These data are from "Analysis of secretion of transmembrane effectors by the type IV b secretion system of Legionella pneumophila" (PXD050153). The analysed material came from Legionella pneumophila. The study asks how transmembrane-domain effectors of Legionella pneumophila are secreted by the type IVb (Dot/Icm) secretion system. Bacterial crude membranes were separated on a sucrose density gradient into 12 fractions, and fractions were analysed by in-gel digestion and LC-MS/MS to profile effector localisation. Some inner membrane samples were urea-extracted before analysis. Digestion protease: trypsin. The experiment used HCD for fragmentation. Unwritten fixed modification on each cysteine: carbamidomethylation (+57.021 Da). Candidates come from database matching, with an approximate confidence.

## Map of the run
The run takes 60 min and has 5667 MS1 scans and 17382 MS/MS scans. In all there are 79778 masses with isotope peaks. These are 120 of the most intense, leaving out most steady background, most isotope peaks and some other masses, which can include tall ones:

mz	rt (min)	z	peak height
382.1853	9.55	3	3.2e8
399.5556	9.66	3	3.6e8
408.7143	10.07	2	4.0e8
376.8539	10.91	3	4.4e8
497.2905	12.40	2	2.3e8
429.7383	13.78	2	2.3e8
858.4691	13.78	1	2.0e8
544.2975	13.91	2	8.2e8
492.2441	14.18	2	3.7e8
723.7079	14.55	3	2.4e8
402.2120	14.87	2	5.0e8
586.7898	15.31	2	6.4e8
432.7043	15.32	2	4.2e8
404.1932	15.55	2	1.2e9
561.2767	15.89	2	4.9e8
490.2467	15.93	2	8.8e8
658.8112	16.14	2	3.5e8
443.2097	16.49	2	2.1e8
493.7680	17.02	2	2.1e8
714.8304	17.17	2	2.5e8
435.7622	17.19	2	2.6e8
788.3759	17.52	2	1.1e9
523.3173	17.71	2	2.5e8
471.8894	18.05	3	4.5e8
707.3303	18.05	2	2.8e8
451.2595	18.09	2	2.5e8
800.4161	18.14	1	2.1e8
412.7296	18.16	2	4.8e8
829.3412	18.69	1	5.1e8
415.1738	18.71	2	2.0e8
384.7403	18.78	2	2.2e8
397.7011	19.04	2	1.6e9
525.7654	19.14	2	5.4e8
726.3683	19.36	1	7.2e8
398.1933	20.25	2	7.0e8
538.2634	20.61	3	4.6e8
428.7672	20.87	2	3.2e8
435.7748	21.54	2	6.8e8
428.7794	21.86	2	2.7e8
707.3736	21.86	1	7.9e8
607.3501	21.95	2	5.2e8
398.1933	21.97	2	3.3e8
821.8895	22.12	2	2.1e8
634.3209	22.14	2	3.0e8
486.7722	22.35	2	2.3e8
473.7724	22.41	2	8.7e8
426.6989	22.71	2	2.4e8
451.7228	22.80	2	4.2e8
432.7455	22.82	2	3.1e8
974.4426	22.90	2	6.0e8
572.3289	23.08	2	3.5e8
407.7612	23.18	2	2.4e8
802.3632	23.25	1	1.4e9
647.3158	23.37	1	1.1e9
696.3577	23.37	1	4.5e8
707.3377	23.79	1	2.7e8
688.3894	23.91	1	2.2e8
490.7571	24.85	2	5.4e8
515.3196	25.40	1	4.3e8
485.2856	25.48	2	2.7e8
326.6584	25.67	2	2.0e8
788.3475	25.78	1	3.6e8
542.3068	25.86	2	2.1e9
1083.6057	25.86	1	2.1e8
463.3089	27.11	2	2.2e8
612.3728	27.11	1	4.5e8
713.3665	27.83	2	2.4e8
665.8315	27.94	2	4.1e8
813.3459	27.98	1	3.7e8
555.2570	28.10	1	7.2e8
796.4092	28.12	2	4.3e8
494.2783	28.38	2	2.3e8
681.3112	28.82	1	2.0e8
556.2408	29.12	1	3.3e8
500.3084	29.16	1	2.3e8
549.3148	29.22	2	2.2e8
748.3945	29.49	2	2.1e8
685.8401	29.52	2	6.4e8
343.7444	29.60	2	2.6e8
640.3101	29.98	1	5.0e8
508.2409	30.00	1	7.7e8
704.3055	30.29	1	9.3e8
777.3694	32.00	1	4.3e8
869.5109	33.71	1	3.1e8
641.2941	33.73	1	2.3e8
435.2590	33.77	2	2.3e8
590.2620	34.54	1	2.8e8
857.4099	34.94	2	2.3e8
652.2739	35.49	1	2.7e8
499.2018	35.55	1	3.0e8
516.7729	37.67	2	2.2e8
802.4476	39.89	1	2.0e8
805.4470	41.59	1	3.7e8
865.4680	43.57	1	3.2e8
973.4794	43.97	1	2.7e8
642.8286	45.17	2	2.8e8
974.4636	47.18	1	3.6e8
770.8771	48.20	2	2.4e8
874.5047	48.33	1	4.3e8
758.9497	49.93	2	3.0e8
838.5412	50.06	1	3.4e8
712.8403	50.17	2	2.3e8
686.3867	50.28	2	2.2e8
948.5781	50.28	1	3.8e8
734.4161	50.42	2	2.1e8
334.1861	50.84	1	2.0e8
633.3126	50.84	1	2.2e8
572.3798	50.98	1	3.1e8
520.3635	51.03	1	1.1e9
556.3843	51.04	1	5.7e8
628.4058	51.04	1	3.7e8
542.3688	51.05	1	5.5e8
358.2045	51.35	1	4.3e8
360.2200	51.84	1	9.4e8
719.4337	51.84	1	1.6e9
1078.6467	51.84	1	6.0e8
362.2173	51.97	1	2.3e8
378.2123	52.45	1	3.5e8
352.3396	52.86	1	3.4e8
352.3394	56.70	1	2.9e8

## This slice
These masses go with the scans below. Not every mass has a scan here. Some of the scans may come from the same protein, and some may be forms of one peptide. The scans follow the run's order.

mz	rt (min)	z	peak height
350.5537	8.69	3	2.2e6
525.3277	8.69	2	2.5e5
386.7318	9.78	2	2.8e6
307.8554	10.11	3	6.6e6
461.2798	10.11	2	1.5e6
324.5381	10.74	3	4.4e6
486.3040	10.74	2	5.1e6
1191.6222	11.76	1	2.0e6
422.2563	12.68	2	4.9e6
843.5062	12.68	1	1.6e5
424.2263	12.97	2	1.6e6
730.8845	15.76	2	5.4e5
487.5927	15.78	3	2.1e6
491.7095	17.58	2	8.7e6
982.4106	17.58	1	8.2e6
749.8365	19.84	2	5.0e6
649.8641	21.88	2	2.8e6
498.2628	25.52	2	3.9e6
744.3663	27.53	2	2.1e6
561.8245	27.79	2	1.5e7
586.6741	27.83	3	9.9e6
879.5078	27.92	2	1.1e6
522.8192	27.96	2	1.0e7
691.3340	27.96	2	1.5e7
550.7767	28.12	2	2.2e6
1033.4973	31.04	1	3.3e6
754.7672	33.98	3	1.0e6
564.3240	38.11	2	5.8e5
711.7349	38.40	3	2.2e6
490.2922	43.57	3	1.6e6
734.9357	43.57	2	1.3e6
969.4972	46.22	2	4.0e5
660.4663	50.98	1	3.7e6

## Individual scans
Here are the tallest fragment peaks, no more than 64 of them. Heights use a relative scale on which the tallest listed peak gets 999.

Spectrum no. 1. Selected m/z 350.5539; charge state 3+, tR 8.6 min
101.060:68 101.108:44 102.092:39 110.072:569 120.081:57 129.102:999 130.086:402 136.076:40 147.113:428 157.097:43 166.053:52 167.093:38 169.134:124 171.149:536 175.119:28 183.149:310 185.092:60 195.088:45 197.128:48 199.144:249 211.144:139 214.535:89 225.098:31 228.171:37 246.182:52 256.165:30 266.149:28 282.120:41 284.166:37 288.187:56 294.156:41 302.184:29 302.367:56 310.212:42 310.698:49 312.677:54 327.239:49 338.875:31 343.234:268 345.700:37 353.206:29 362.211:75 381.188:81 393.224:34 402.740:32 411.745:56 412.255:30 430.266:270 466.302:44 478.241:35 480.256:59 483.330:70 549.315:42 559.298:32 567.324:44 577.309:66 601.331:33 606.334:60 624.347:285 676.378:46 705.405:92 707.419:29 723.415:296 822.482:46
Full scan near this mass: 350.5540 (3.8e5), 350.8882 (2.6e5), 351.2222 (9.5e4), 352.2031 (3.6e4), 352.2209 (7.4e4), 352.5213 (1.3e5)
First choice: KVVVGHSPVK 99%
Source protein: SPOR domain-containing protein (JBJ86_01950, A0AAN5PH53)
Explained peaks:
| m/z | ion |
|---|---|
| 129.102 | y1-H2O |
| 110.072 | imm. H |
| 171.149 | int. VV-CO |
| 147.113 | y1 |
| 130.086 | y1-NH3 |
| 723.415 | y7 |
| 624.347 | y6 |
| 430.266 | y4 |
| 343.234 | y3 |
| 199.144 | int. VV |
| 211.144 | b2-NH3 |
| 169.134 | int. PV-CO |
| 705.405 | y7-H2O |
| 381.188 | int. VGHS |
| 362.211 | y7++ |
| 483.330 | b5 |
| 606.334 | y6-H2O |
| 185.092 | int. SP |
| 411.745 | y8++ |
| 312.677 | y6++ |
| 246.182 | y2 |
| 327.239 | b3 |
| 310.698 | b6++ |
| 197.128 | int. PV |
| 822.482 | y8 |
| 195.088 | int. GH |
| 567.324 | y5 |
| 466.302 | b5-NH3 |
| 101.108 | a1 |
| 157.097 | int. VG |
| 310.212 | b3-NH3 |
| 549.315 | y5-H2O |
| 282.120 | int. GHS |
| 294.156 | int. VGH |
| 167.093 | int. GH-CO |
| 345.700 | b7-NH3++ |
| 228.171 | b2 |
| 284.166 | y5++ |
| 393.224 | int. VVGH |
| 402.740 | b8++ |
| 225.098 | int. HS |
| 256.165 | int. VVG |
| 412.255 | y4-H2O |
| 302.184 | b6-NH3++ |
| 353.206 | y7-H2O++ |
| 707.419 | b7 |

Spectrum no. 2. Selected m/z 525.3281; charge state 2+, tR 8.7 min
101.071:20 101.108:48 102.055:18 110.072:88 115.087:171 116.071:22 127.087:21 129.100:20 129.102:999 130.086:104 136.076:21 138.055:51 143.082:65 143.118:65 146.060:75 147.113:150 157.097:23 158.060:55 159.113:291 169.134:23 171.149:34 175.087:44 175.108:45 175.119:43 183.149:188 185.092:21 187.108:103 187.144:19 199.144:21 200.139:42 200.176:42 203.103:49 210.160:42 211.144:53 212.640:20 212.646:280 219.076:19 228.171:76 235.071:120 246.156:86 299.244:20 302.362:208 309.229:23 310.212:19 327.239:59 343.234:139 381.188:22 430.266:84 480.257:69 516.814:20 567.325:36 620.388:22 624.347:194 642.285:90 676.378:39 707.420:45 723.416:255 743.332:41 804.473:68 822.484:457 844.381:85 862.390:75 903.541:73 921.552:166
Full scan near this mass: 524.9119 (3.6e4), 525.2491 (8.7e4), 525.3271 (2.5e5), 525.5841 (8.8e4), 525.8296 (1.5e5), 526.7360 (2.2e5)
Same neutral mass as scan 1, at another charge and at about the same time. Shared peaks include scan 1's b7, y1, y3, y4, y5, y6, y7 and y8.
First choice: KVVVGHSPVK 99%
Source protein: SPOR domain-containing protein (JBJ86_01950, A0AAN5PH53)
Explained peaks:
| m/z | ion |
|---|---|
| 129.102 | y1-H2O |
| 822.484 | y8 |
| 723.416 | y7 |
| 624.347 | y6 |
| 921.552 | y9 |
| 147.113 | y1 |
| 343.234 | y3 |
| 130.086 | y1-NH3 |
| 110.072 | imm. H |
| 430.266 | y4 |
| 228.171 | b2 |
| 903.541 | b9 |
| 804.473 | b8 |
| 327.239 | b3 |
| 211.144 | b2-NH3 |
| 101.108 | a1 |
| 707.420 | b7 |
| 200.176 | a2 |
| 210.160 | b2-H2O |
| 567.325 | y5 |
| 309.229 | b3-H2O |
| 620.388 | b6 |
| 381.188 | int. VGHS |
| 299.244 | a3 |
| 516.814 | p-NH3++ |
| 310.212 | b3-NH3 |

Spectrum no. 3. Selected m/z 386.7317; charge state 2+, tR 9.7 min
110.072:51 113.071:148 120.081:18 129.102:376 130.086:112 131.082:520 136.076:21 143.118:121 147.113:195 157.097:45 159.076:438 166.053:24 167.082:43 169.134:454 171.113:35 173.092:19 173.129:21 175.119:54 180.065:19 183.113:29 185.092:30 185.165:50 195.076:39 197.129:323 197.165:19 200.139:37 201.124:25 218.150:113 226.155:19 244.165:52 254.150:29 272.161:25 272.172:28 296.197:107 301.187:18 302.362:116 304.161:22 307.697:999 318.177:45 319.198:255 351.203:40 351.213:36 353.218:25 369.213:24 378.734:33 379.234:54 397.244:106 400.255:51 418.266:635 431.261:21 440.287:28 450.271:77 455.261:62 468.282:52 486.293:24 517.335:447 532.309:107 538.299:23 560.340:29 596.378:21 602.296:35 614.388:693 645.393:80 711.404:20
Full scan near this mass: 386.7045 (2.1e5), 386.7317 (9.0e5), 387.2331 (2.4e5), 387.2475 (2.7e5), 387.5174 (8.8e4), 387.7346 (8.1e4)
First choice: ASPVVTAK 99%
Source protein: SPOR domain-containing protein (JBJ86_01950, A0AAN5PH53)
Explained peaks:
| m/z | ion |
|---|---|
| 307.697 | y6++ |
| 614.388 | y6 |
| 418.266 | y4 |
| 131.082 | a2 |
| 169.134 | int. PV-CO |
| 517.335 | y5 |
| 159.076 | b2 |
| 129.102 | y1-H2O |
| 197.129 | int. PV |
| 319.198 | y3 |
| 147.113 | y1 |
| 218.150 | y2 |
| 130.086 | y1-NH3 |
| 296.197 | int. PVV |
| 397.244 | int. PVVT |
| 468.282 | int. PVVTA |
| 400.255 | y4-H2O |
| 157.097 | int. SP-CO |
| 167.082 | int. SP-H2O |
| 200.139 | y2-H2O |
| 351.213 | y7++ |
| 185.092 | int. SP |
| 254.150 | int. VTA-H2O |
| 272.161 | int. VTA |
| 201.124 | y2-NH3 |
| 596.378 | y6-H2O |
| 173.092 | int. TA |
| 301.187 | y3-H2O |

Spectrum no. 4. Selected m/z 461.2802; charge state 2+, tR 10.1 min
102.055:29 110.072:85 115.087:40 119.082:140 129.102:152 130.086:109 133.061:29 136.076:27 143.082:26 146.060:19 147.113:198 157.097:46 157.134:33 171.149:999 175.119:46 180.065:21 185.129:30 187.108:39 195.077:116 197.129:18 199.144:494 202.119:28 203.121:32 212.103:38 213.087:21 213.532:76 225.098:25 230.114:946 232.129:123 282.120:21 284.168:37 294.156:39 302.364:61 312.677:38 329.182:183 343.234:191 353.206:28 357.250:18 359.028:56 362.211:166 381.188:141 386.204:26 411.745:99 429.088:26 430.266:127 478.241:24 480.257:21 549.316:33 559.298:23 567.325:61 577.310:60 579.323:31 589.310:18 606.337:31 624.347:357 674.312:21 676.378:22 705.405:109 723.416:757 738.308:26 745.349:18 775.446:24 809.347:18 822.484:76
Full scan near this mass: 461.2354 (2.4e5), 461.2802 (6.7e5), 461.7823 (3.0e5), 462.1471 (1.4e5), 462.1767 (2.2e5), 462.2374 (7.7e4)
Compared with scan 1, this peptide measures about 128.09 Da lighter. Shared peaks include scan 1's y5, y5++, y6, y6++, y7, y7++, y8 and y8++. Shifted by that mass: that scan's b3 to 199.144 (b2 here), b7 to 579.323 (b6 here).
First choice: VVVGHSPVK 99%
Source protein: SPOR domain-containing protein (JBJ86_01950, A0AAN5PH53)
Explained peaks:
| m/z | ion |
|---|---|
| 171.149 | a2 |
| 723.416 | y7 |
| 199.144 | b2 |
| 624.347 | y6 |
| 147.113 | y1 |
| 343.234 | y3 |
| 362.211 | y7++ |
| 129.102 | y1-H2O |
| 381.188 | int. VGHS |
| 430.266 | y4 |
| 130.086 | y1-NH3 |
| 705.405 | y7-H2O |
| 411.745 | y8++ |
| 110.072 | imm. H |
| 822.484 | y8 |
| 567.325 | y5 |
| 157.097 | int. VG |
| 294.156 | int. VGH |
| 312.677 | y6++ |
| 284.168 | y5++ |
| 549.316 | y5-H2O |
| 606.337 | y6-H2O |
| 579.323 | b6 |
| 353.206 | y7-H2O++ |
| 225.098 | int. HS |
| 775.446 | b8 |
| 676.378 | b7 |
| 282.120 | int. GHS |
| 197.129 | int. PV |

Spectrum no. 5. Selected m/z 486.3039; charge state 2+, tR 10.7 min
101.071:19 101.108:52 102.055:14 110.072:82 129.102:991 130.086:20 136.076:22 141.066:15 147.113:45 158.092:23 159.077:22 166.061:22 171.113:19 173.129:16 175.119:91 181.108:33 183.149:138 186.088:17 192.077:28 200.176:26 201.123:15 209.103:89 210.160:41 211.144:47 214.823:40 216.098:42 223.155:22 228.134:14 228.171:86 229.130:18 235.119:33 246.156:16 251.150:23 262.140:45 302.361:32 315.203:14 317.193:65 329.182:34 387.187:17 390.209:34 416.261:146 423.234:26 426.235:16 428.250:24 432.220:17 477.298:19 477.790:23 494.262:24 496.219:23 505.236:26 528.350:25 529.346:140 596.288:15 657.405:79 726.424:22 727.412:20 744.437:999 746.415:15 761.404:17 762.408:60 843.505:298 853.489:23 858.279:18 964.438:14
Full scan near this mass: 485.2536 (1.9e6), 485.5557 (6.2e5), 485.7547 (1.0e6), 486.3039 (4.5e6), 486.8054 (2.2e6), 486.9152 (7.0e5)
First choice: KVSQIVAAR 99%
Source protein: SPOR domain-containing protein (JBJ86_01950, A0AAN5PH53)
Explained peaks:
| m/z | ion |
|---|---|
| 744.437 | y7 |
| 843.505 | y8 |
| 416.261 | y4 |
| 529.346 | y5 |
| 175.119 | y1 |
| 228.171 | b2 |
| 657.405 | y6 |
| 317.193 | y3 |
| 101.108 | a1 |
| 211.144 | b2-NH3 |
| 216.098 | int. SQ |
| 210.160 | b2-H2O |
| 329.182 | int. SQI |
| 200.176 | a2 |
| 428.250 | int. VSQI |
| 477.790 | p-NH3++ |
| 158.092 | y1-NH3 |
| 726.424 | y7-H2O |
| 727.412 | y7-NH3 |
| 477.298 | p-H2O++ |
| 171.113 | int. VA |
| 101.071 | imm. Q |
| 229.130 | y2-NH3 |
| 246.156 | y2 |
| 426.235 | b4-NH3 |
| 315.203 | b3 |

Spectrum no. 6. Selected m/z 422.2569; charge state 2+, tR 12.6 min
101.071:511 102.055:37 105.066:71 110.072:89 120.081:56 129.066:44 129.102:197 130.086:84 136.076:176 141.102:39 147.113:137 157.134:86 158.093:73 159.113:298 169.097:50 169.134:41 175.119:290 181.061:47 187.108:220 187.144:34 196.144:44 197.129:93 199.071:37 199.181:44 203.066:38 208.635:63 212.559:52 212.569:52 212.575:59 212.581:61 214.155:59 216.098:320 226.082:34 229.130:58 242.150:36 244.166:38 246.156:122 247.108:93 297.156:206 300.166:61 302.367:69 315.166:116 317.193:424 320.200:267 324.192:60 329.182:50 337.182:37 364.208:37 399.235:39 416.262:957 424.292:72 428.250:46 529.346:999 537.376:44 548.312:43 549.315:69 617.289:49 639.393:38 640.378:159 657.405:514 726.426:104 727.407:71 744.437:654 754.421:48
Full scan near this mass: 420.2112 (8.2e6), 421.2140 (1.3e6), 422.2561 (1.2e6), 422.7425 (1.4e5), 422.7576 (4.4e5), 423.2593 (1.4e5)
Against scan 5, the neutral mass is about 128.09 Da lighter. The peaks in common include scan 5's y1, y2, y3, y4, y5, y6 and y7. Shifted by that mass: that scan's b3 to 187.108 (b2 here).
First choice: VSQIVAAR 99%
Source protein: SPOR domain-containing protein (JBJ86_01950, A0AAN5PH53)
Explained peaks:
| m/z | ion |
|---|---|
| 529.346 | y5 |
| 416.262 | y4 |
| 744.437 | y7 |
| 657.405 | y6 |
| 101.071 | imm. Q |
| 317.193 | y3 |
| 216.098 | int. SQ |
| 159.113 | a2 |
| 175.119 | y1 |
| 187.108 | b2 |
| 297.156 | b3-H2O |
| 640.378 | y6-NH3 |
| 246.156 | y2 |
| 315.166 | b3 |
| 726.426 | y7-H2O |
| 158.093 | y1-NH3 |
| 727.407 | y7-NH3 |
| 208.635 | y4++ |
| 300.166 | y3-NH3 |
| 214.155 | int. QI-CO |
| 229.130 | y2-NH3 |
| 329.182 | int. SQI |
| 169.097 | b2-H2O |
| 428.250 | b4 |
| 399.235 | y4-NH3 |
| 364.208 | y7-NH3++ |
| 242.150 | int. QI |

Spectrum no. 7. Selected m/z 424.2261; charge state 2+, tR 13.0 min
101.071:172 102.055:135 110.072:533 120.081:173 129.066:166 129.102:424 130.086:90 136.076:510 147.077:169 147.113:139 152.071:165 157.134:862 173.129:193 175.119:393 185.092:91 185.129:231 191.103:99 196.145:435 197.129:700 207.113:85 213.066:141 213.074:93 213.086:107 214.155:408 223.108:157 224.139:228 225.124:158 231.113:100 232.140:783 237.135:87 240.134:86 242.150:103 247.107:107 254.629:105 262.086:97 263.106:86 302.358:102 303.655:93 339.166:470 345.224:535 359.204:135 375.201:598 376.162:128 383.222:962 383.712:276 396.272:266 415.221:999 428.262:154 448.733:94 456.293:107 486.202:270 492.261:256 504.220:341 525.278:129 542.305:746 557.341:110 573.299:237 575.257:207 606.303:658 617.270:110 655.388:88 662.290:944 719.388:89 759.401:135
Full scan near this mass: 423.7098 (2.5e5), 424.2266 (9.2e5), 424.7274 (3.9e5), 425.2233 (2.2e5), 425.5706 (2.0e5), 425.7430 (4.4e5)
First choice: QLNM(ox)LGR 99%
Source protein: Uncharacterized protein (JBJ86_08895, A0A128P7Y6)
Explained peaks:
| m/z | ion |
|---|---|
| 415.221 | p-H2O++ |
| 232.140 | y2 |
| 542.305 | y5-CH4SO |
| 606.303 | y5 |
| 345.224 | y3 |
| 339.166 | b3-NH3 |
| 214.155 | a2 |
| 175.119 | y1 |
| 486.202 | b4-NH3 |
| 492.261 | y4 |
| 224.139 | b2-H2O |
| 101.071 | a1 |
| 225.124 | b2-NH3 |
| 428.262 | y4-CH4SO |
| 242.150 | b2 |
| 303.655 | y5++ |
| 719.388 | y6 |
| 655.388 | y6-CH4SO |

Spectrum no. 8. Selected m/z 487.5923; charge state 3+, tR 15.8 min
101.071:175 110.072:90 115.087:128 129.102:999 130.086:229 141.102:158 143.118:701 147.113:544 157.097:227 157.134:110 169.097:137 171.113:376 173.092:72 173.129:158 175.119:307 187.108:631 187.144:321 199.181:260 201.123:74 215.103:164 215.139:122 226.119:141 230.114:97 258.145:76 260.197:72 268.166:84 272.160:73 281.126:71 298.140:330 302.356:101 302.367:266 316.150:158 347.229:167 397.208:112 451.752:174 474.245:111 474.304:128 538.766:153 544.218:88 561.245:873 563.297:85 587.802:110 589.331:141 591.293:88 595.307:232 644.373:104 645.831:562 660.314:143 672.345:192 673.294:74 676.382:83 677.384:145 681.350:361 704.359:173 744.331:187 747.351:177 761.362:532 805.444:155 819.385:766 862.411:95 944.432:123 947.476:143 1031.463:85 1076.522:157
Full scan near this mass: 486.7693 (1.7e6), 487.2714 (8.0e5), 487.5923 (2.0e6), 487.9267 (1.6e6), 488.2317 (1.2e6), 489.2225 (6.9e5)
First choice: VATLEAEREN(deam)SIK 95%
Source protein: SPOR domain-containing protein (JBJ86_01950, A0AAN5PH53)
Explained peaks:
| m/z | ion |
|---|---|
| 129.102 | y1-H2O |
| 143.118 | a2 |
| 645.831 | y11++ |
| 147.113 | y1 |
| 171.113 | b2 |
| 681.350 | y12++ |
| 298.140 | int. N(deam)SI-H2O |
| 595.307 | y10++ |
| 130.086 | y1-NH3 |
| 672.345 | y12-H2O++ |
| 347.229 | y3 |
| 316.150 | int. N(deam)SI |
| 1076.522 | y9 |
| 538.766 | y9++ |
| 947.476 | y8 |
| 397.208 | y10+++ |
| 474.245 | y8++ |
| 591.293 | y5 |
| 272.160 | b3 |
| 260.197 | y2 |

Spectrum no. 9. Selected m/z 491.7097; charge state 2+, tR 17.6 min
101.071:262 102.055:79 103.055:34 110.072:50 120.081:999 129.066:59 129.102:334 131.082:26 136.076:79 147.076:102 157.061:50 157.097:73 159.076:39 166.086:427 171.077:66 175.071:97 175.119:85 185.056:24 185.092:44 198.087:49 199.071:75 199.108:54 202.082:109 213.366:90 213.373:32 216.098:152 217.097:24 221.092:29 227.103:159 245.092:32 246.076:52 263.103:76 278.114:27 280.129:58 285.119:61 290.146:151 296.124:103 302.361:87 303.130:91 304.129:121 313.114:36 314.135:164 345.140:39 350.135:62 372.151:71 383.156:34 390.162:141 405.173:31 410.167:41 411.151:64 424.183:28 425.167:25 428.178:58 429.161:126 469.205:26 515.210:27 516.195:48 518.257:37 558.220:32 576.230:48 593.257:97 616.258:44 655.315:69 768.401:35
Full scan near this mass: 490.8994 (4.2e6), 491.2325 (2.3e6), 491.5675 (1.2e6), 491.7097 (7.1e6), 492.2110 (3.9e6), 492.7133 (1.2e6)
First choice: SSQSPESNF 99%
Source protein: SPOR domain-containing protein (JBJ86_01950, A0AAN5PH53)
Explained peaks:
| m/z | ion |
|---|---|
| 120.081 | imm. F |
| 166.086 | y1 |
| 101.071 | imm. Q |
| 314.135 | int. SPE |
| 227.103 | int. PE |
| 216.098 | int. SQ |
| 390.162 | b4 |
| 202.082 | int. SN |
| 296.124 | int. SPE-H2O |
| 147.076 | a2 |
| 593.257 | y5 |
| 175.071 | b2 |
| 303.130 | b3 |
| 102.055 | imm. E |
| 263.103 | y2-NH3 |
| 157.097 | int. SP-CO |
| 372.151 | b4-H2O |
| 350.135 | y3-NH3 |
| 285.119 | b3-H2O |
| 428.178 | int. PESN |
| 280.129 | y2 |
| 199.108 | int. PE-CO |
| 157.061 | b2-H2O |
| 198.087 | int. SQ-H2O |
| 576.230 | y5-NH3 |
| 616.258 | b6 |
| 185.092 | int. SP |
| 469.205 | b5-H2O |

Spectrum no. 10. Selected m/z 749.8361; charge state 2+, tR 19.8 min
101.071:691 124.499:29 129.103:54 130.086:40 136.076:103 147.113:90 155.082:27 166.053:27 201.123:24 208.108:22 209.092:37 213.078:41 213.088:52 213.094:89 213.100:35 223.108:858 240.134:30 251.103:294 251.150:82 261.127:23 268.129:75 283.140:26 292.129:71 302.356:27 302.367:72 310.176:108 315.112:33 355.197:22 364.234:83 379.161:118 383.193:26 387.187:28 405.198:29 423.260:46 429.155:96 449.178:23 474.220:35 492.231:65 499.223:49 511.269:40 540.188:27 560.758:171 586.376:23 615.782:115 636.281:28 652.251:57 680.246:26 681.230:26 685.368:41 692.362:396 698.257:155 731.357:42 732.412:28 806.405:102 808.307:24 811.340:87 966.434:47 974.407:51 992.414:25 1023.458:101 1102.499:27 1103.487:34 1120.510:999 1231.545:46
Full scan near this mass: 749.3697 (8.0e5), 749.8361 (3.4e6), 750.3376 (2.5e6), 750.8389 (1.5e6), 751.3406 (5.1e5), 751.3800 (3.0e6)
First choice: SYQPGCNPGDIYK 99%
Source protein: Uncharacterized protein (JBJ86_08895, A0A128P7Y6)
Explained peaks:
| m/z | ion |
|---|---|
| 1120.510 | y10 |
| 223.108 | a2 |
| 101.071 | imm. Q |
| 692.362 | y6 |
| 251.103 | b2 |
| 560.758 | y10++ |
| 379.161 | b3 |
| 615.782 | y11-H2O++ |
| 310.176 | y2 |
| 136.076 | imm. Y |
| 806.405 | y7 |
| 1023.458 | y9 |
| 429.155 | int. PGCN |
| 147.113 | y1 |
| 292.129 | int. YQ |
| 129.103 | y1-H2O |
| 966.434 | y8 |
| 1231.545 | y11-NH3 |
| 423.260 | y3 |
| 130.086 | y1-NH3 |
| 1103.487 | y10-NH3 |
| 315.112 | int. PGC |
| 155.082 | int. PG |
| 1102.499 | y10-H2O |
| 383.193 | int. PGDI |
| 283.140 | int. QPG |

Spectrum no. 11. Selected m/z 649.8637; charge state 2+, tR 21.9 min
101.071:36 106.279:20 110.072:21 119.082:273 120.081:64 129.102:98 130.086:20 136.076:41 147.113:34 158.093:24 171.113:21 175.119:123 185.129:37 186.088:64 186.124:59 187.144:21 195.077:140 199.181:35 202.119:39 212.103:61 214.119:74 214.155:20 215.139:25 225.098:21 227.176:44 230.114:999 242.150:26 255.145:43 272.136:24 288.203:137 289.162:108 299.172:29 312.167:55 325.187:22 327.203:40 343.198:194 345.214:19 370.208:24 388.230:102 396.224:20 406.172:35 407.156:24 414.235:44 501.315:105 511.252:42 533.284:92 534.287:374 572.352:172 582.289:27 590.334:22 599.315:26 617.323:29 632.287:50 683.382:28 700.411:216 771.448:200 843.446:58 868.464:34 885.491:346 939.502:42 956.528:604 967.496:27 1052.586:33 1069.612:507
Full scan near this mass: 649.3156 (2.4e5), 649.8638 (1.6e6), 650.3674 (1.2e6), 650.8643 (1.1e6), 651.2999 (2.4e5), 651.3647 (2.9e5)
First choice: TQIANAQALVNR 99%
Source protein: SPOR domain-containing protein (JBJ86_01950, A0AAN5PH53)
Explained peaks:
| m/z | ion |
|---|---|
| 230.114 | b2 |
| 956.528 | y9 |
| 1069.612 | y10 |
| 885.491 | y8 |
| 700.411 | y6 |
| 771.448 | y7 |
| 343.198 | b3 |
| 572.352 | y5 |
| 175.119 | y1 |
| 289.162 | y2 |
| 501.315 | y4 |
| 388.230 | y3 |
| 214.119 | int. VN |
| 186.088 | int. AN |
| 212.103 | b2-H2O |
| 186.124 | int. VN-CO |
| 414.235 | b4 |
| 511.252 | b5-NH3 |
| 939.502 | y9-NH3 |
| 327.203 | int. LVN |
| 202.119 | a2 |
| 185.129 | int. IA |
| 101.071 | imm. Q |
| 868.464 | y8-NH3 |
| 1052.586 | y10-NH3 |
| 299.172 | int. IAN |
| 683.382 | y6-NH3 |
| 582.289 | b6-NH3 |
| 599.315 | b6 |
| 242.150 | int. QI |
| 158.093 | y1-NH3 |
| 370.208 | int. IANA |
| 272.136 | y2-NH3 |
| 325.187 | b3-H2O |
| 396.224 | b4-H2O |
| 214.155 | int. QI-CO |

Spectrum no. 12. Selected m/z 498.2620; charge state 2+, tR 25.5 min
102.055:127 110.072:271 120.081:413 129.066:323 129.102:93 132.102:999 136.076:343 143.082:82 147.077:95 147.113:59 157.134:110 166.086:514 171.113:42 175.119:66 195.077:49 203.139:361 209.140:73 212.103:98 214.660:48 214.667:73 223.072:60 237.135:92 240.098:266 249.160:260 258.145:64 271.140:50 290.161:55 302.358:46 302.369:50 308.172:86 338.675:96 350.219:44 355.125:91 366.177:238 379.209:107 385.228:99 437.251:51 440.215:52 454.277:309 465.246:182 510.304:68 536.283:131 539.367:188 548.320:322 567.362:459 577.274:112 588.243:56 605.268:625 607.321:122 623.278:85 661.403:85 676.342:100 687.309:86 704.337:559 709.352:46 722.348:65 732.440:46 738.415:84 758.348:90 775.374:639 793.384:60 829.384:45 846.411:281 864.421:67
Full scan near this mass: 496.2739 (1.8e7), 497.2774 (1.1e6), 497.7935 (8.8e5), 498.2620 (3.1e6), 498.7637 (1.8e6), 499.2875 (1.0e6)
First choice: EQDIHVAAL 99%
Source protein: Uncharacterized protein (JBJ86_08895, A0A128P7Y6)
Explained peaks:
| m/z | ion |
|---|---|
| 132.102 | y1 |
| 775.374 | b7-H2O |
| 605.268 | b5-H2O |
| 704.337 | b6-H2O |
| 203.139 | y2 |
| 846.411 | b8-H2O |
| 110.072 | imm. H |
| 240.098 | b2-H2O |
| 366.177 | int. DIH |
| 465.246 | int. DIHV |
| 102.055 | a1 |
| 379.209 | int. HVAA |
| 237.135 | int. HV |
| 355.125 | b3-H2O |
| 308.172 | int. HVA |
| 623.278 | b5 |
| 738.415 | y7 |
| 143.082 | int. AA |
| 209.140 | int. HV-CO |
| 510.304 | y5 |
| 864.421 | b8 |
| 722.348 | b6 |
| 793.384 | b7 |
| 350.219 | int. IHV |
| 171.113 | int. VA |

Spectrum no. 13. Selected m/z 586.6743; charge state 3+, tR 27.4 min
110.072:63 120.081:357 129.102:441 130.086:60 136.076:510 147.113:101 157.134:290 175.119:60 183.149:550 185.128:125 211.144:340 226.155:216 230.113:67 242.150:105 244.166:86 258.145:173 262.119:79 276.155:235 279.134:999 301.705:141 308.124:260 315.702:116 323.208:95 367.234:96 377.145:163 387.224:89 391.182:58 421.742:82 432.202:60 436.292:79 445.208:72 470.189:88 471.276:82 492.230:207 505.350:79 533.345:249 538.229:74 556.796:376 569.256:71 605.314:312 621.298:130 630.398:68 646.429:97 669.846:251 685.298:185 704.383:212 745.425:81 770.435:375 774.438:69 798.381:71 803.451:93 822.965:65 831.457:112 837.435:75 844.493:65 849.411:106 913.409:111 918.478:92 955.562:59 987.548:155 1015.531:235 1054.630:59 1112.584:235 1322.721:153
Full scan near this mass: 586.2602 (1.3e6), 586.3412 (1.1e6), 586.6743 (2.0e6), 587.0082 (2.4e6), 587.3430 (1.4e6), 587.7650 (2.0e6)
First choice: LPPKPLPPDVVITDEK 99%
Source protein: SPOR domain-containing protein (JBJ86_01950, A0AAN5PH53)
Explained peaks:
| m/z | ion |
|---|---|
| 183.149 | a2 |
| 129.102 | y1-H2O |
| 556.796 | y10++ |
| 211.144 | b2 |
| 605.314 | y5 |
| 533.345 | b5 |
| 1015.531 | y9 |
| 276.155 | y2 |
| 1112.584 | y10 |
| 704.383 | y6 |
| 492.230 | y4 |
| 258.145 | y2-H2O |
| 1322.721 | y12 |
| 147.113 | y1 |
| 646.429 | b6 |
| 323.208 | int. PPK |
| 803.451 | y7 |
| 918.478 | y8 |
| 436.292 | b4 |
| 505.350 | a5 |
| 774.438 | y14++ |
| 630.398 | int. PPKPLP |
| 822.965 | y15++ |
| 130.086 | y1-NH3 |
| 1054.630 | b10 |
| 955.562 | b9 |
| 391.182 | y3 |

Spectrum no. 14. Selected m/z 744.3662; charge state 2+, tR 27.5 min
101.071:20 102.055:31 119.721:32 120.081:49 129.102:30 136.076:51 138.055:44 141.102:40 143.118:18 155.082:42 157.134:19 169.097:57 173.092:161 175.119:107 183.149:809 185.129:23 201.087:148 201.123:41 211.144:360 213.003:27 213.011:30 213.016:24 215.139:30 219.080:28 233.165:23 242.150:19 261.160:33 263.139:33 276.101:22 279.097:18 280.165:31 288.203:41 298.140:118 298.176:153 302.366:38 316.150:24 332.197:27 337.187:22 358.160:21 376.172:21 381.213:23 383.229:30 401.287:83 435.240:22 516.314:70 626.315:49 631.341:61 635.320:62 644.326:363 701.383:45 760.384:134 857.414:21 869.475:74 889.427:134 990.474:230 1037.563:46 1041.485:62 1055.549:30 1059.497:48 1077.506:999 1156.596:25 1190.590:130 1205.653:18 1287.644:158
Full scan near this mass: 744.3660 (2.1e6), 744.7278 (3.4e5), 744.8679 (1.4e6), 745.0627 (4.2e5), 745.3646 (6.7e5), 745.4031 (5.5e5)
First choice: AEPISTEEDN(deam)LIR 99%
Source protein: SPOR domain-containing protein (JBJ86_01950, A0AAN5PH53)
Explained peaks:
| m/z | ion |
|---|---|
| 1077.506 | y9 |
| 183.149 | int. PI-CO |
| 644.326 | y11++ |
| 211.144 | int. PI |
| 990.474 | y8 |
| 173.092 | a2 |
| 1287.644 | y11 |
| 298.176 | int. PIS |
| 201.087 | b2 |
| 889.427 | y7 |
| 760.384 | y6 |
| 1190.590 | y10 |
| 298.140 | b3 |
| 175.119 | y1 |
| 401.287 | y3 |
| 516.314 | y4 |
| 635.320 | y11-H2O++ |
| 631.341 | y5 |
| 1059.497 | y9-H2O |
| 201.123 | int. IS |
| 288.203 | y2 |
| 280.165 | int. PIS-H2O |
| 102.055 | imm. E |

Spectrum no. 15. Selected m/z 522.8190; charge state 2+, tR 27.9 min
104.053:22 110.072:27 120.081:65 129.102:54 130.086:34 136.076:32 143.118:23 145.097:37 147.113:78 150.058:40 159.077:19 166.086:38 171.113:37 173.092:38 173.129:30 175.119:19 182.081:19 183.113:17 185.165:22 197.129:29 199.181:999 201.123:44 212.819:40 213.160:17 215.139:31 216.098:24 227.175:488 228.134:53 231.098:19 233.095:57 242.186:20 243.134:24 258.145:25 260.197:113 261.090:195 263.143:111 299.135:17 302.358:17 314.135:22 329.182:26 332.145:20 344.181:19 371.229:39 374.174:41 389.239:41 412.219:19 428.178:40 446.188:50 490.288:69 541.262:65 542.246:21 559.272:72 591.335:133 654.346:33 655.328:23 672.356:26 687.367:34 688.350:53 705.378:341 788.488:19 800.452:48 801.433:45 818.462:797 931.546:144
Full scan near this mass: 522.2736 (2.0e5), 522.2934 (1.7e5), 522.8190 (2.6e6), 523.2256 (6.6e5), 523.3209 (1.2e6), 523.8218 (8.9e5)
First choice: LLLNTTEIK 99%
Source protein: Uncharacterized protein (JBJ86_08895, A0A128P7Y6)
Explained peaks:
| m/z | ion |
|---|---|
| 199.181 | a2 |
| 818.462 | y7 |
| 227.175 | b2 |
| 705.378 | y6 |
| 931.546 | y8 |
| 591.335 | y5 |
| 260.197 | y2 |
| 147.113 | y1 |
| 490.288 | y4 |
| 129.102 | y1-H2O |
| 228.134 | int. LN |
| 688.350 | y6-NH3 |
| 446.188 | int. NTTE |
| 800.452 | y7-H2O |
| 801.433 | y7-NH3 |
| 389.239 | y3 |
| 371.229 | y3-H2O |
| 130.086 | y1-NH3 |
| 687.367 | y6-H2O |
| 215.139 | int. EI-CO |
| 329.182 | int. LNT |
| 216.098 | int. NT |
| 243.134 | int. EI |
| 314.135 | int. TTE-H2O |
| 332.145 | int. TTE |
| 242.186 | y2-H2O |
| 344.181 | int. TEI |
| 231.098 | int. TE |

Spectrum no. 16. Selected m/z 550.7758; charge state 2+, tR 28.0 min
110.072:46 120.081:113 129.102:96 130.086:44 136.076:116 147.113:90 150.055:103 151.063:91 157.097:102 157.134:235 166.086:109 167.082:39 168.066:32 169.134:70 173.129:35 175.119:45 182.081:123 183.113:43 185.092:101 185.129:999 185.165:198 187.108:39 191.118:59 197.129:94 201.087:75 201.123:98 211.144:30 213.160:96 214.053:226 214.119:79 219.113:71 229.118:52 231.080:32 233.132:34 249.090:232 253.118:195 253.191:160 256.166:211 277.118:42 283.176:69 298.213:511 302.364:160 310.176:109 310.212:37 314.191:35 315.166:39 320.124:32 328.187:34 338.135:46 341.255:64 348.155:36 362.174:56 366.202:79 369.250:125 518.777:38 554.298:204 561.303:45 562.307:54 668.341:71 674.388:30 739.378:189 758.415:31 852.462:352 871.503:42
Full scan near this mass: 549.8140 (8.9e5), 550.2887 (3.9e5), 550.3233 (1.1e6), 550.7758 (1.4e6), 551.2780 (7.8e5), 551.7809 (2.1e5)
First choice: TM(ox)LANPFYK 99%
Source protein: Succinate dehydrogenase cytochrome b556 subunit (sdhC, Q5ZY45)
Explained peaks:
| m/z | ion |
|---|---|
| 852.462 | y7 |
| 249.090 | b2 |
| 554.298 | y4 |
| 739.378 | y6 |
| 136.076 | imm. Y |
| 120.081 | imm. F |
| 310.176 | y2 |
| 185.092 | b2-CH4SO |
| 129.102 | y1-H2O |
| 147.113 | y1 |
| 668.341 | y5 |
| 362.174 | b3 |
| 130.086 | y1-NH3 |
| 518.777 | p-CH4SO++ |
| 231.080 | b2-H2O |

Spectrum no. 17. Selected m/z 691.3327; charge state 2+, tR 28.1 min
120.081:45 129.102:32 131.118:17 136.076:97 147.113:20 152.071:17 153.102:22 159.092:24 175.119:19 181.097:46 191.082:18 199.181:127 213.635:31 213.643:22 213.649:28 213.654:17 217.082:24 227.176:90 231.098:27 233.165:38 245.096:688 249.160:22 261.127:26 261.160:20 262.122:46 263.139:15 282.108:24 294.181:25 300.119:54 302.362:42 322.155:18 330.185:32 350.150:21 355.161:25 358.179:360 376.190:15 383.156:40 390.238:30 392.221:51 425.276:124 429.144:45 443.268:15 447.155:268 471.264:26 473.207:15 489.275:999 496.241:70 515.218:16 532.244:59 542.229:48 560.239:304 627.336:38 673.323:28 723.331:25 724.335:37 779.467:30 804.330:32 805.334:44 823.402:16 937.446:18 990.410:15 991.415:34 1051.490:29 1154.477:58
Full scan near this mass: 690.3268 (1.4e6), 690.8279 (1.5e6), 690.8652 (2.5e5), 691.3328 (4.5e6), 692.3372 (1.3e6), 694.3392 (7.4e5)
First choice: unknown

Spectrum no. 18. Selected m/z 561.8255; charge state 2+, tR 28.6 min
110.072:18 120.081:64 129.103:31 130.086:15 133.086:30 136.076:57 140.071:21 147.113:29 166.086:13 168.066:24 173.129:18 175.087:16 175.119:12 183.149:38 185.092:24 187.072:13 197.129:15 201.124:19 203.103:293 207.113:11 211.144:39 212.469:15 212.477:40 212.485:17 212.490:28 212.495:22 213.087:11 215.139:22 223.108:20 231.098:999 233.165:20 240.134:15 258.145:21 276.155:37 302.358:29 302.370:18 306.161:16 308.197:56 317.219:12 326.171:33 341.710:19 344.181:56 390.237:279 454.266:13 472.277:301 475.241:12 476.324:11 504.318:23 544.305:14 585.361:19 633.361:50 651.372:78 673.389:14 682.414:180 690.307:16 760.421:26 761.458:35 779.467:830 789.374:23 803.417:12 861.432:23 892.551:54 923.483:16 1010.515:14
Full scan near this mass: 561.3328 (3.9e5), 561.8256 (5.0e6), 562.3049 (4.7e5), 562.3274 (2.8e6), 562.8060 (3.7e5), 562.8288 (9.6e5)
First choice: TEIPPIPVEK 99%
Source protein: SPOR domain-containing protein (JBJ86_01950, A0AAN5PH53)
Explained peaks:
| m/z | ion |
|---|---|
| 231.098 | b2 |
| 779.467 | y7 |
| 472.277 | y4 |
| 203.103 | a2 |
| 390.237 | y7++ |
| 682.414 | y6 |
| 651.372 | b6 |
| 344.181 | b3 |
| 308.197 | int. IPP |
| 892.551 | y8 |
| 633.361 | b6-H2O |
| 211.144 | int. IP |
| 183.149 | int. IP-CO |
| 276.155 | y2 |
| 761.458 | y7-H2O |
| 326.171 | b3-H2O |
| 129.103 | y1-H2O |
| 147.113 | y1 |
| 504.318 | int. PPIPV |
| 258.145 | y2-H2O |
| 341.710 | y6++ |
| 585.361 | y5 |
| 197.129 | int. PV |
| 130.086 | y1-NH3 |
| 454.266 | y4-H2O |
| 213.087 | b2-H2O |

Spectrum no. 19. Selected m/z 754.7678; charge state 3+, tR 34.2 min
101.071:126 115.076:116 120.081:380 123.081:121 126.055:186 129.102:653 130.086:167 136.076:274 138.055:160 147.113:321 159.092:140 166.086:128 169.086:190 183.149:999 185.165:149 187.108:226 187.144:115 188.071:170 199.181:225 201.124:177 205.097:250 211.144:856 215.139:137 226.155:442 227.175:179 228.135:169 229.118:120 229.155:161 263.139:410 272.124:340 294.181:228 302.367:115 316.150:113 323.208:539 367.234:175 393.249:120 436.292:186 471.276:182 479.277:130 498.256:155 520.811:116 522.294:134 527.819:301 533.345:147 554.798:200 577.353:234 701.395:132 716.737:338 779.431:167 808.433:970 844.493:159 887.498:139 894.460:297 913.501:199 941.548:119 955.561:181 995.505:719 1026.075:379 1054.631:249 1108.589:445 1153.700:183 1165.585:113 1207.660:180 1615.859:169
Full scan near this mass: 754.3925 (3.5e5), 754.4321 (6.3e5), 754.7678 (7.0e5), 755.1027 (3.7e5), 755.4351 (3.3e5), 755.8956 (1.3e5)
First choice: LPPKPLPPDVVITDEKEVFK at M+1 99%
Source protein: SPOR domain-containing protein (JBJ86_01950, A0AAN5PH53)
Explained peaks:
| m/z | ion |
|---|---|
| 183.149 | a2 |
| 808.433 | y14++ |
| 211.144 | b2 |
| 995.505 | y8 |
| 129.102 | y1-H2O |
| 323.208 | int. PPK |
| 1108.589 | y9 |
| 226.155 | int. PK |
| 120.081 | imm. F |
| 1026.075 | y18++ |
| 716.737 | y19+++ |
| 147.113 | y1 |
| 527.819 | b10++ |
| 894.460 | y7 |
| 1054.631 | b10 |
| 577.353 | b11++ |
| 294.181 | y2 |
| 554.798 | y9++ |
| 913.501 | y16++ |
| 436.292 | b4 |
| 1153.700 | b11 |
| 955.561 | b9 |
| 1207.660 | y10 |
| 201.124 | int. EV-CO |
| 1615.859 | y14 |
| 779.431 | y6 |
| 130.086 | y1-NH3 |
| 498.256 | y8++ |
| 533.345 | b5 |
| 215.139 | int. IT |
| 522.294 | y4 |
| 393.249 | y3 |
| 229.118 | int. EV |
| 187.144 | int. IT-CO |

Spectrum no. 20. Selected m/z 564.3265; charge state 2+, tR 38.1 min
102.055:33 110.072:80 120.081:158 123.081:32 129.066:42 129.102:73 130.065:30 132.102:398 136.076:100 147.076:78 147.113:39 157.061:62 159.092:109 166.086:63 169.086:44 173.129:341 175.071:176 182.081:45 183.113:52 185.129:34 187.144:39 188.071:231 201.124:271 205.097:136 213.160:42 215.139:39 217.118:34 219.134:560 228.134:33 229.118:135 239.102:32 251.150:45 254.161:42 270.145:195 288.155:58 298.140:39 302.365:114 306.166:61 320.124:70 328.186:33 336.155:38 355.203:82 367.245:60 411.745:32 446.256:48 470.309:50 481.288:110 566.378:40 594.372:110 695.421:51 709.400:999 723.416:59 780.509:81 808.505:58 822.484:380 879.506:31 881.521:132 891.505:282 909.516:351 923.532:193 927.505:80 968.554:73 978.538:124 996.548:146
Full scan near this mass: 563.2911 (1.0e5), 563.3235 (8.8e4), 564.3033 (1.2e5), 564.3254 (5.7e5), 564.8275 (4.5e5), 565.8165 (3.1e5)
First choice: RPINLDLSSL 99%
Source protein: Succinate dehydrogenase cytochrome b556 subunit (sdhC, Q5ZY45)
Explained peaks:
| m/z | ion |
|---|---|
| 709.400 | b6 |
| 219.134 | y2 |
| 132.102 | y1 |
| 822.484 | b7 |
| 909.516 | b8 |
| 891.505 | b8-H2O |
| 201.124 | y2-H2O |
| 175.071 | int. SS |
| 996.548 | b9 |
| 229.118 | int. LD |
| 881.521 | a8 |
| 978.538 | b9-H2O |
| 481.288 | b4 |
| 594.372 | b5 |
| 355.203 | b6++ |
| 147.076 | int. SS-CO |
| 968.554 | a9 |
| 157.061 | int. SS-H2O |
| 306.166 | y3 |
| 367.245 | b3 |
| 288.155 | y3-H2O |
| 446.256 | b8-H2O++ |
| 254.161 | b2 |
| 566.378 | a5 |
| 228.134 | int. IN |
| 411.745 | b7++ |

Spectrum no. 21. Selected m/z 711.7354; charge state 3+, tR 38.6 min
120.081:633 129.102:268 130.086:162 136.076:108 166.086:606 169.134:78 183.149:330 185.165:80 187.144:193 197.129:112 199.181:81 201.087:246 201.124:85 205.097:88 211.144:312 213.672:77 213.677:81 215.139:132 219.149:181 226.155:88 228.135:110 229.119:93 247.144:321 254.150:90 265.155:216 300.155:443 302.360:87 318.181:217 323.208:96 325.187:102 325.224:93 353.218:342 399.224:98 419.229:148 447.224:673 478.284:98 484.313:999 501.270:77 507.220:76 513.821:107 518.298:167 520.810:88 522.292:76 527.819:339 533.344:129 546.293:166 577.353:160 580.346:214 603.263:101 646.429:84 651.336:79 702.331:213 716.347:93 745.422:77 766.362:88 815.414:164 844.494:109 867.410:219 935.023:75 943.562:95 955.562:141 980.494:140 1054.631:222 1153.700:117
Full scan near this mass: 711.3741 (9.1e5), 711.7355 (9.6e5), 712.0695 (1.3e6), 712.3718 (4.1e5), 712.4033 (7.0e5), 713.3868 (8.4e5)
Compared with scan 13, this peptide measures about 375.18 Da heavier. The peaks in common include scan 13's b2, b5, b6, b9 and b10. Moved by the same mass: scan 13's y1 to 522.292 (y4 here), y2 to 651.336 (y5 here), y3 to 766.362 (y6 here), y4 to 867.410 (y7 here), y5 to 980.494 (y8 here).
First choice: LPPKPLPPDVVITDEKEVF 99%
Source protein: SPOR domain-containing protein (JBJ86_01950, A0AAN5PH53)
Explained peaks:
| m/z | ion |
|---|---|
| 120.081 | imm. F |
| 166.086 | y1 |
| 527.819 | b10++ |
| 183.149 | a2 |
| 247.144 | y2-H2O |
| 211.144 | b2 |
| 1054.631 | b10 |
| 867.410 | y7 |
| 265.155 | y2 |
| 577.353 | b11++ |
| 955.562 | b9 |
| 980.494 | y8 |
| 533.344 | b5 |
| 1153.700 | b11 |
| 478.284 | b9++ |
| 323.208 | int. PPK |
| 766.362 | y6 |
| 646.429 | b6 |
| 651.336 | y5 |
| 522.292 | y4 |
| 935.023 | b17++ |

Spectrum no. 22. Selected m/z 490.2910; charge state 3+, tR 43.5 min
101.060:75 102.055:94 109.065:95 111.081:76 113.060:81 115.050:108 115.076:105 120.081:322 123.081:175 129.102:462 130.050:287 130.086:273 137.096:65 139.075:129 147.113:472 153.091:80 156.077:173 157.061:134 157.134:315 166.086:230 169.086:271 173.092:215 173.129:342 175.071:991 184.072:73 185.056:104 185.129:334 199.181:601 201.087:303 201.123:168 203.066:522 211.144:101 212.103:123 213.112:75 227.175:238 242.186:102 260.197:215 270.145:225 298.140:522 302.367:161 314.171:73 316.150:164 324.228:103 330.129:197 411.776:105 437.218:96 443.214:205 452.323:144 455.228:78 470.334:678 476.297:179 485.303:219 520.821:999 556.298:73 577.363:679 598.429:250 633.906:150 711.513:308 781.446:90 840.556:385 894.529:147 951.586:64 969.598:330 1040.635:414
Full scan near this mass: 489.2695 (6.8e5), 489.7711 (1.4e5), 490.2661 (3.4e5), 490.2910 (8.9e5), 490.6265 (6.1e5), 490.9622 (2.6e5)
First choice: DSLIAEELKPILK 65%; or DSLIAEELKPLLK 35%
Source protein: Uncharacterized protein (JBJ86_08895, A0A128P7Y6)
Explained peaks (best match):
| m/z | ion |
|---|---|
| 520.821 | y9++ |
| 175.071 | a2 |
| 577.363 | y10++ |
| 470.334 | y4 |
| 199.181 | int. LI-CO |
| 203.066 | b2 |
| 298.140 | b3-H2O |
| 147.113 | y1 |
| 129.102 | y1-H2O |
| 1040.635 | y9 |
| 840.556 | y7 |
| 173.129 | int. SL-CO |
| 185.129 | int. IA |
| 969.598 | y8 |
| 157.134 | int. IA-CO |
| 711.513 | y6 |
| 201.087 | int. AE |
| 130.086 | y1-NH3 |
| 598.429 | y5 |
| 227.175 | int. LI |
| 485.303 | y8++ |
| 260.197 | y2 |
| 173.092 | int. AE-CO |
| 443.214 | int. IAEE |
| 330.129 | int. AEE |
| 476.297 | y8-H2O++ |
| 201.123 | int. SL |
| 316.150 | b3 |
| 633.906 | y11++ |
| 452.323 | y4-H2O |
| 411.776 | y7-H2O++ |
| 185.056 | b2-H2O |
| 324.228 | int. PIL |
| 242.186 | y2-H2O |
| 211.144 | int. PI |
| 102.055 | imm. E |
| 314.171 | int. IAE |
| 951.586 | y8-H2O |

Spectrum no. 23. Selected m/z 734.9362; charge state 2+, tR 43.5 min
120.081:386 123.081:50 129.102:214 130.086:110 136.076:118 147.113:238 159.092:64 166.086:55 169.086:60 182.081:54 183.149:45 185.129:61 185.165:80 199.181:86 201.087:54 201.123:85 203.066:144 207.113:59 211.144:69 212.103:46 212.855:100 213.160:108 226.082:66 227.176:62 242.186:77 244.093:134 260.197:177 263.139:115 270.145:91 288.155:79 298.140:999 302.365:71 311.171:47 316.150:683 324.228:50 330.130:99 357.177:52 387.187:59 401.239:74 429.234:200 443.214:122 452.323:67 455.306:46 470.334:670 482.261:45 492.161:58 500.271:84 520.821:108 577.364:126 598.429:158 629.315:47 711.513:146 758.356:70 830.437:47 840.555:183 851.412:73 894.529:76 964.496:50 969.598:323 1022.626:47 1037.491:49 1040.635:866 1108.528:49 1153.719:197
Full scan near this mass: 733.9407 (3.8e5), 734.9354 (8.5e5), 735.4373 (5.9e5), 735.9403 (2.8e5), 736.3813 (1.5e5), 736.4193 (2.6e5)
First choice: DSLIAEELKPILK 65%; or DSLIAEELKPLLK 35%
Source protein: Uncharacterized protein (JBJ86_08895, A0A128P7Y6)
Explained peaks (best match):
| m/z | ion |
|---|---|
| 298.140 | b3-H2O |
| 1040.635 | y9 |
| 316.150 | b3 |
| 470.334 | y4 |
| 969.598 | y8 |
| 147.113 | y1 |
| 129.102 | y1-H2O |
| 429.234 | b4 |
| 1153.719 | y10 |
| 840.555 | y7 |
| 260.197 | y2 |
| 598.429 | y5 |
| 711.513 | y6 |
| 203.066 | b2 |
| 577.364 | y10++ |
| 443.214 | int. IAEE |
| 130.086 | y1-NH3 |
| 520.821 | y9++ |
| 330.130 | int. AEE |
| 199.181 | int. LI-CO |
| 201.123 | int. SL |
| 500.271 | b5 |
| 288.155 | a3 |
| 242.186 | y2-H2O |
| 401.239 | a4 |
| 758.356 | b7 |
| 211.144 | int. PI |
| 452.323 | y4-H2O |
| 227.176 | int. LI |
| 185.129 | int. IA |
| 201.087 | int. AE |
| 324.228 | int. PIL |
| 1022.626 | y9-H2O |
| 629.315 | b6 |
| 482.261 | b5-H2O |
| 183.149 | int. PI-CO |

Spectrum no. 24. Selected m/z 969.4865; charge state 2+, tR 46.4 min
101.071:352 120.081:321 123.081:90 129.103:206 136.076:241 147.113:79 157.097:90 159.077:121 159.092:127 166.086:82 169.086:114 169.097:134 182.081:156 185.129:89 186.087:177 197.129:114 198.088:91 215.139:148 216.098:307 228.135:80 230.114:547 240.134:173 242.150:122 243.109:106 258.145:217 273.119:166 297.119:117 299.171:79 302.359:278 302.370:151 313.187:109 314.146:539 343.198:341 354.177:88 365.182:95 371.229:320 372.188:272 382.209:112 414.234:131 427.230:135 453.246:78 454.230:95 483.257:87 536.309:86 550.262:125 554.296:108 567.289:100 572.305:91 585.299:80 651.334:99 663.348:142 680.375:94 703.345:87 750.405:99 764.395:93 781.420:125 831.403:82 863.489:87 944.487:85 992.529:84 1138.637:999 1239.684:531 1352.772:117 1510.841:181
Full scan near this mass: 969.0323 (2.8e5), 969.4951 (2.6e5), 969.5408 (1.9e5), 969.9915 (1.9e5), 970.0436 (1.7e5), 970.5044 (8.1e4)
First choice: TQLASAMQLN(deam)GFVVNTGVS 60%; or TQLASAMQLNGFVVN(deam)TGVS 15%
Source protein: SPOR domain-containing protein (JBJ86_01950, A0AAN5PH53), if the peptide is right
Explained peaks (best match):
| m/z | ion |
|---|---|
| 230.114 | b2 |
| 101.071 | imm. Q |
| 343.198 | b3 |
| 120.081 | imm. F |
| 414.234 | b4 |
| 554.296 | b6-H2O |
| 572.305 | b6 |
| 703.345 | b7 |
| 483.257 | b5-H2O |
| 944.487 | b9 |
| 831.403 | b8 |

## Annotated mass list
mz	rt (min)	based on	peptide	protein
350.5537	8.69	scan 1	KVVVGHSPVK	SPOR domain-containing protein (A0AAN5PH53)
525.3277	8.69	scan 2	KVVVGHSPVK	SPOR domain-containing protein (A0AAN5PH53)
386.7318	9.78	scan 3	ASPVVTAK	SPOR domain-containing protein (A0AAN5PH53)
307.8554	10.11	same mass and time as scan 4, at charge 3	VVVGHSPVK	SPOR domain-containing protein (A0AAN5PH53)
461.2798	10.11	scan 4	VVVGHSPVK	SPOR domain-containing protein (A0AAN5PH53)
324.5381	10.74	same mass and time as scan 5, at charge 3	KVSQIVAAR	SPOR domain-containing protein (A0AAN5PH53)
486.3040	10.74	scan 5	KVSQIVAAR	SPOR domain-containing protein (A0AAN5PH53)
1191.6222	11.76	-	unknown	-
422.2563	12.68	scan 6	VSQIVAAR	SPOR domain-containing protein (A0AAN5PH53)
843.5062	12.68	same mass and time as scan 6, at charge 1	VSQIVAAR	SPOR domain-containing protein (A0AAN5PH53)
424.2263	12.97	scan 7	QLNM(ox)LGR	Uncharacterized protein (A0A128P7Y6)
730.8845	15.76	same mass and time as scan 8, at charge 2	VATLEAEREN(deam)SIK	SPOR domain-containing protein (A0AAN5PH53)
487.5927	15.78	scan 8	VATLEAEREN(deam)SIK	SPOR domain-containing protein (A0AAN5PH53)
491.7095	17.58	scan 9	SSQSPESNF	SPOR domain-containing protein (A0AAN5PH53)
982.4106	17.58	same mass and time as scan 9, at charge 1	SSQSPESNF	SPOR domain-containing protein (A0AAN5PH53)
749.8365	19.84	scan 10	SYQPGCNPGDIYK	Uncharacterized protein (A0A128P7Y6)
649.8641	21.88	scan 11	TQIANAQALVNR	SPOR domain-containing protein (A0AAN5PH53)
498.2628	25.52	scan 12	EQDIHVAAL	Uncharacterized protein (A0A128P7Y6)
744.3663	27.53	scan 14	AEPISTEEDN(deam)LIR	SPOR domain-containing protein (A0AAN5PH53)
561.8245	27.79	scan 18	TEIPPIPVEK	SPOR domain-containing protein (A0AAN5PH53)
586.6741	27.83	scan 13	LPPKPLPPDVVITDEK	SPOR domain-containing protein (A0AAN5PH53)
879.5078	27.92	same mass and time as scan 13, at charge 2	LPPKPLPPDVVITDEK	SPOR domain-containing protein (A0AAN5PH53)
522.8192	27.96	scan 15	LLLNTTEIK	Uncharacterized protein (A0A128P7Y6)
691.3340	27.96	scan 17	unknown	-
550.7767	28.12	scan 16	TM(ox)LANPFYK	sdhC
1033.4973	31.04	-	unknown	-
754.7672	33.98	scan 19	LPPKPLPPDVVITDEKEVFK at M+1	SPOR domain-containing protein (A0AAN5PH53)
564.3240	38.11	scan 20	RPINLDLSSL	sdhC
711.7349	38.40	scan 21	LPPKPLPPDVVITDEKEVF	SPOR domain-containing protein (A0AAN5PH53)
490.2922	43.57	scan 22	DSLIAEELKPILK (I or L uncertain)	Uncharacterized protein (A0A128P7Y6)
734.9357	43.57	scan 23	DSLIAEELKPILK (I or L uncertain)	Uncharacterized protein (A0A128P7Y6)
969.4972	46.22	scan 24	TQLASAMQLN(deam)GFVVNTGVS (uncertain)	SPOR domain-containing protein (A0AAN5PH53), if the peptide is right
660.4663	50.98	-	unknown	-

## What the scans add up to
- Scans 1, 2, 3, 4, 5, 6, 8, 9, 11, 13, 14, 18, 19 and 21: 13 peptides of SPOR domain-containing protein (JBJ86_01950, A0AAN5PH53). These scans cover residues 34-42, 48-67, 74-83, 91-103, 107-119, 150-157, 163-171, 188-199 and 221-230 of its 256 residues. Scan 24 may belong here too.
- Scans 7, 10, 12, 15, 22 and 23: 5 peptides of Uncharacterized protein (JBJ86_08895, A0A128P7Y6). These scans cover residues 77-83, 105-126, 155-167 and 171-179 of its 181 residues.
- Scans 16 and 20: 2 peptides of Succinate dehydrogenase cytochrome b556 subunit (sdhC, Q5ZY45). These scans cover residues 11-20 and 65-73 of its 130 residues.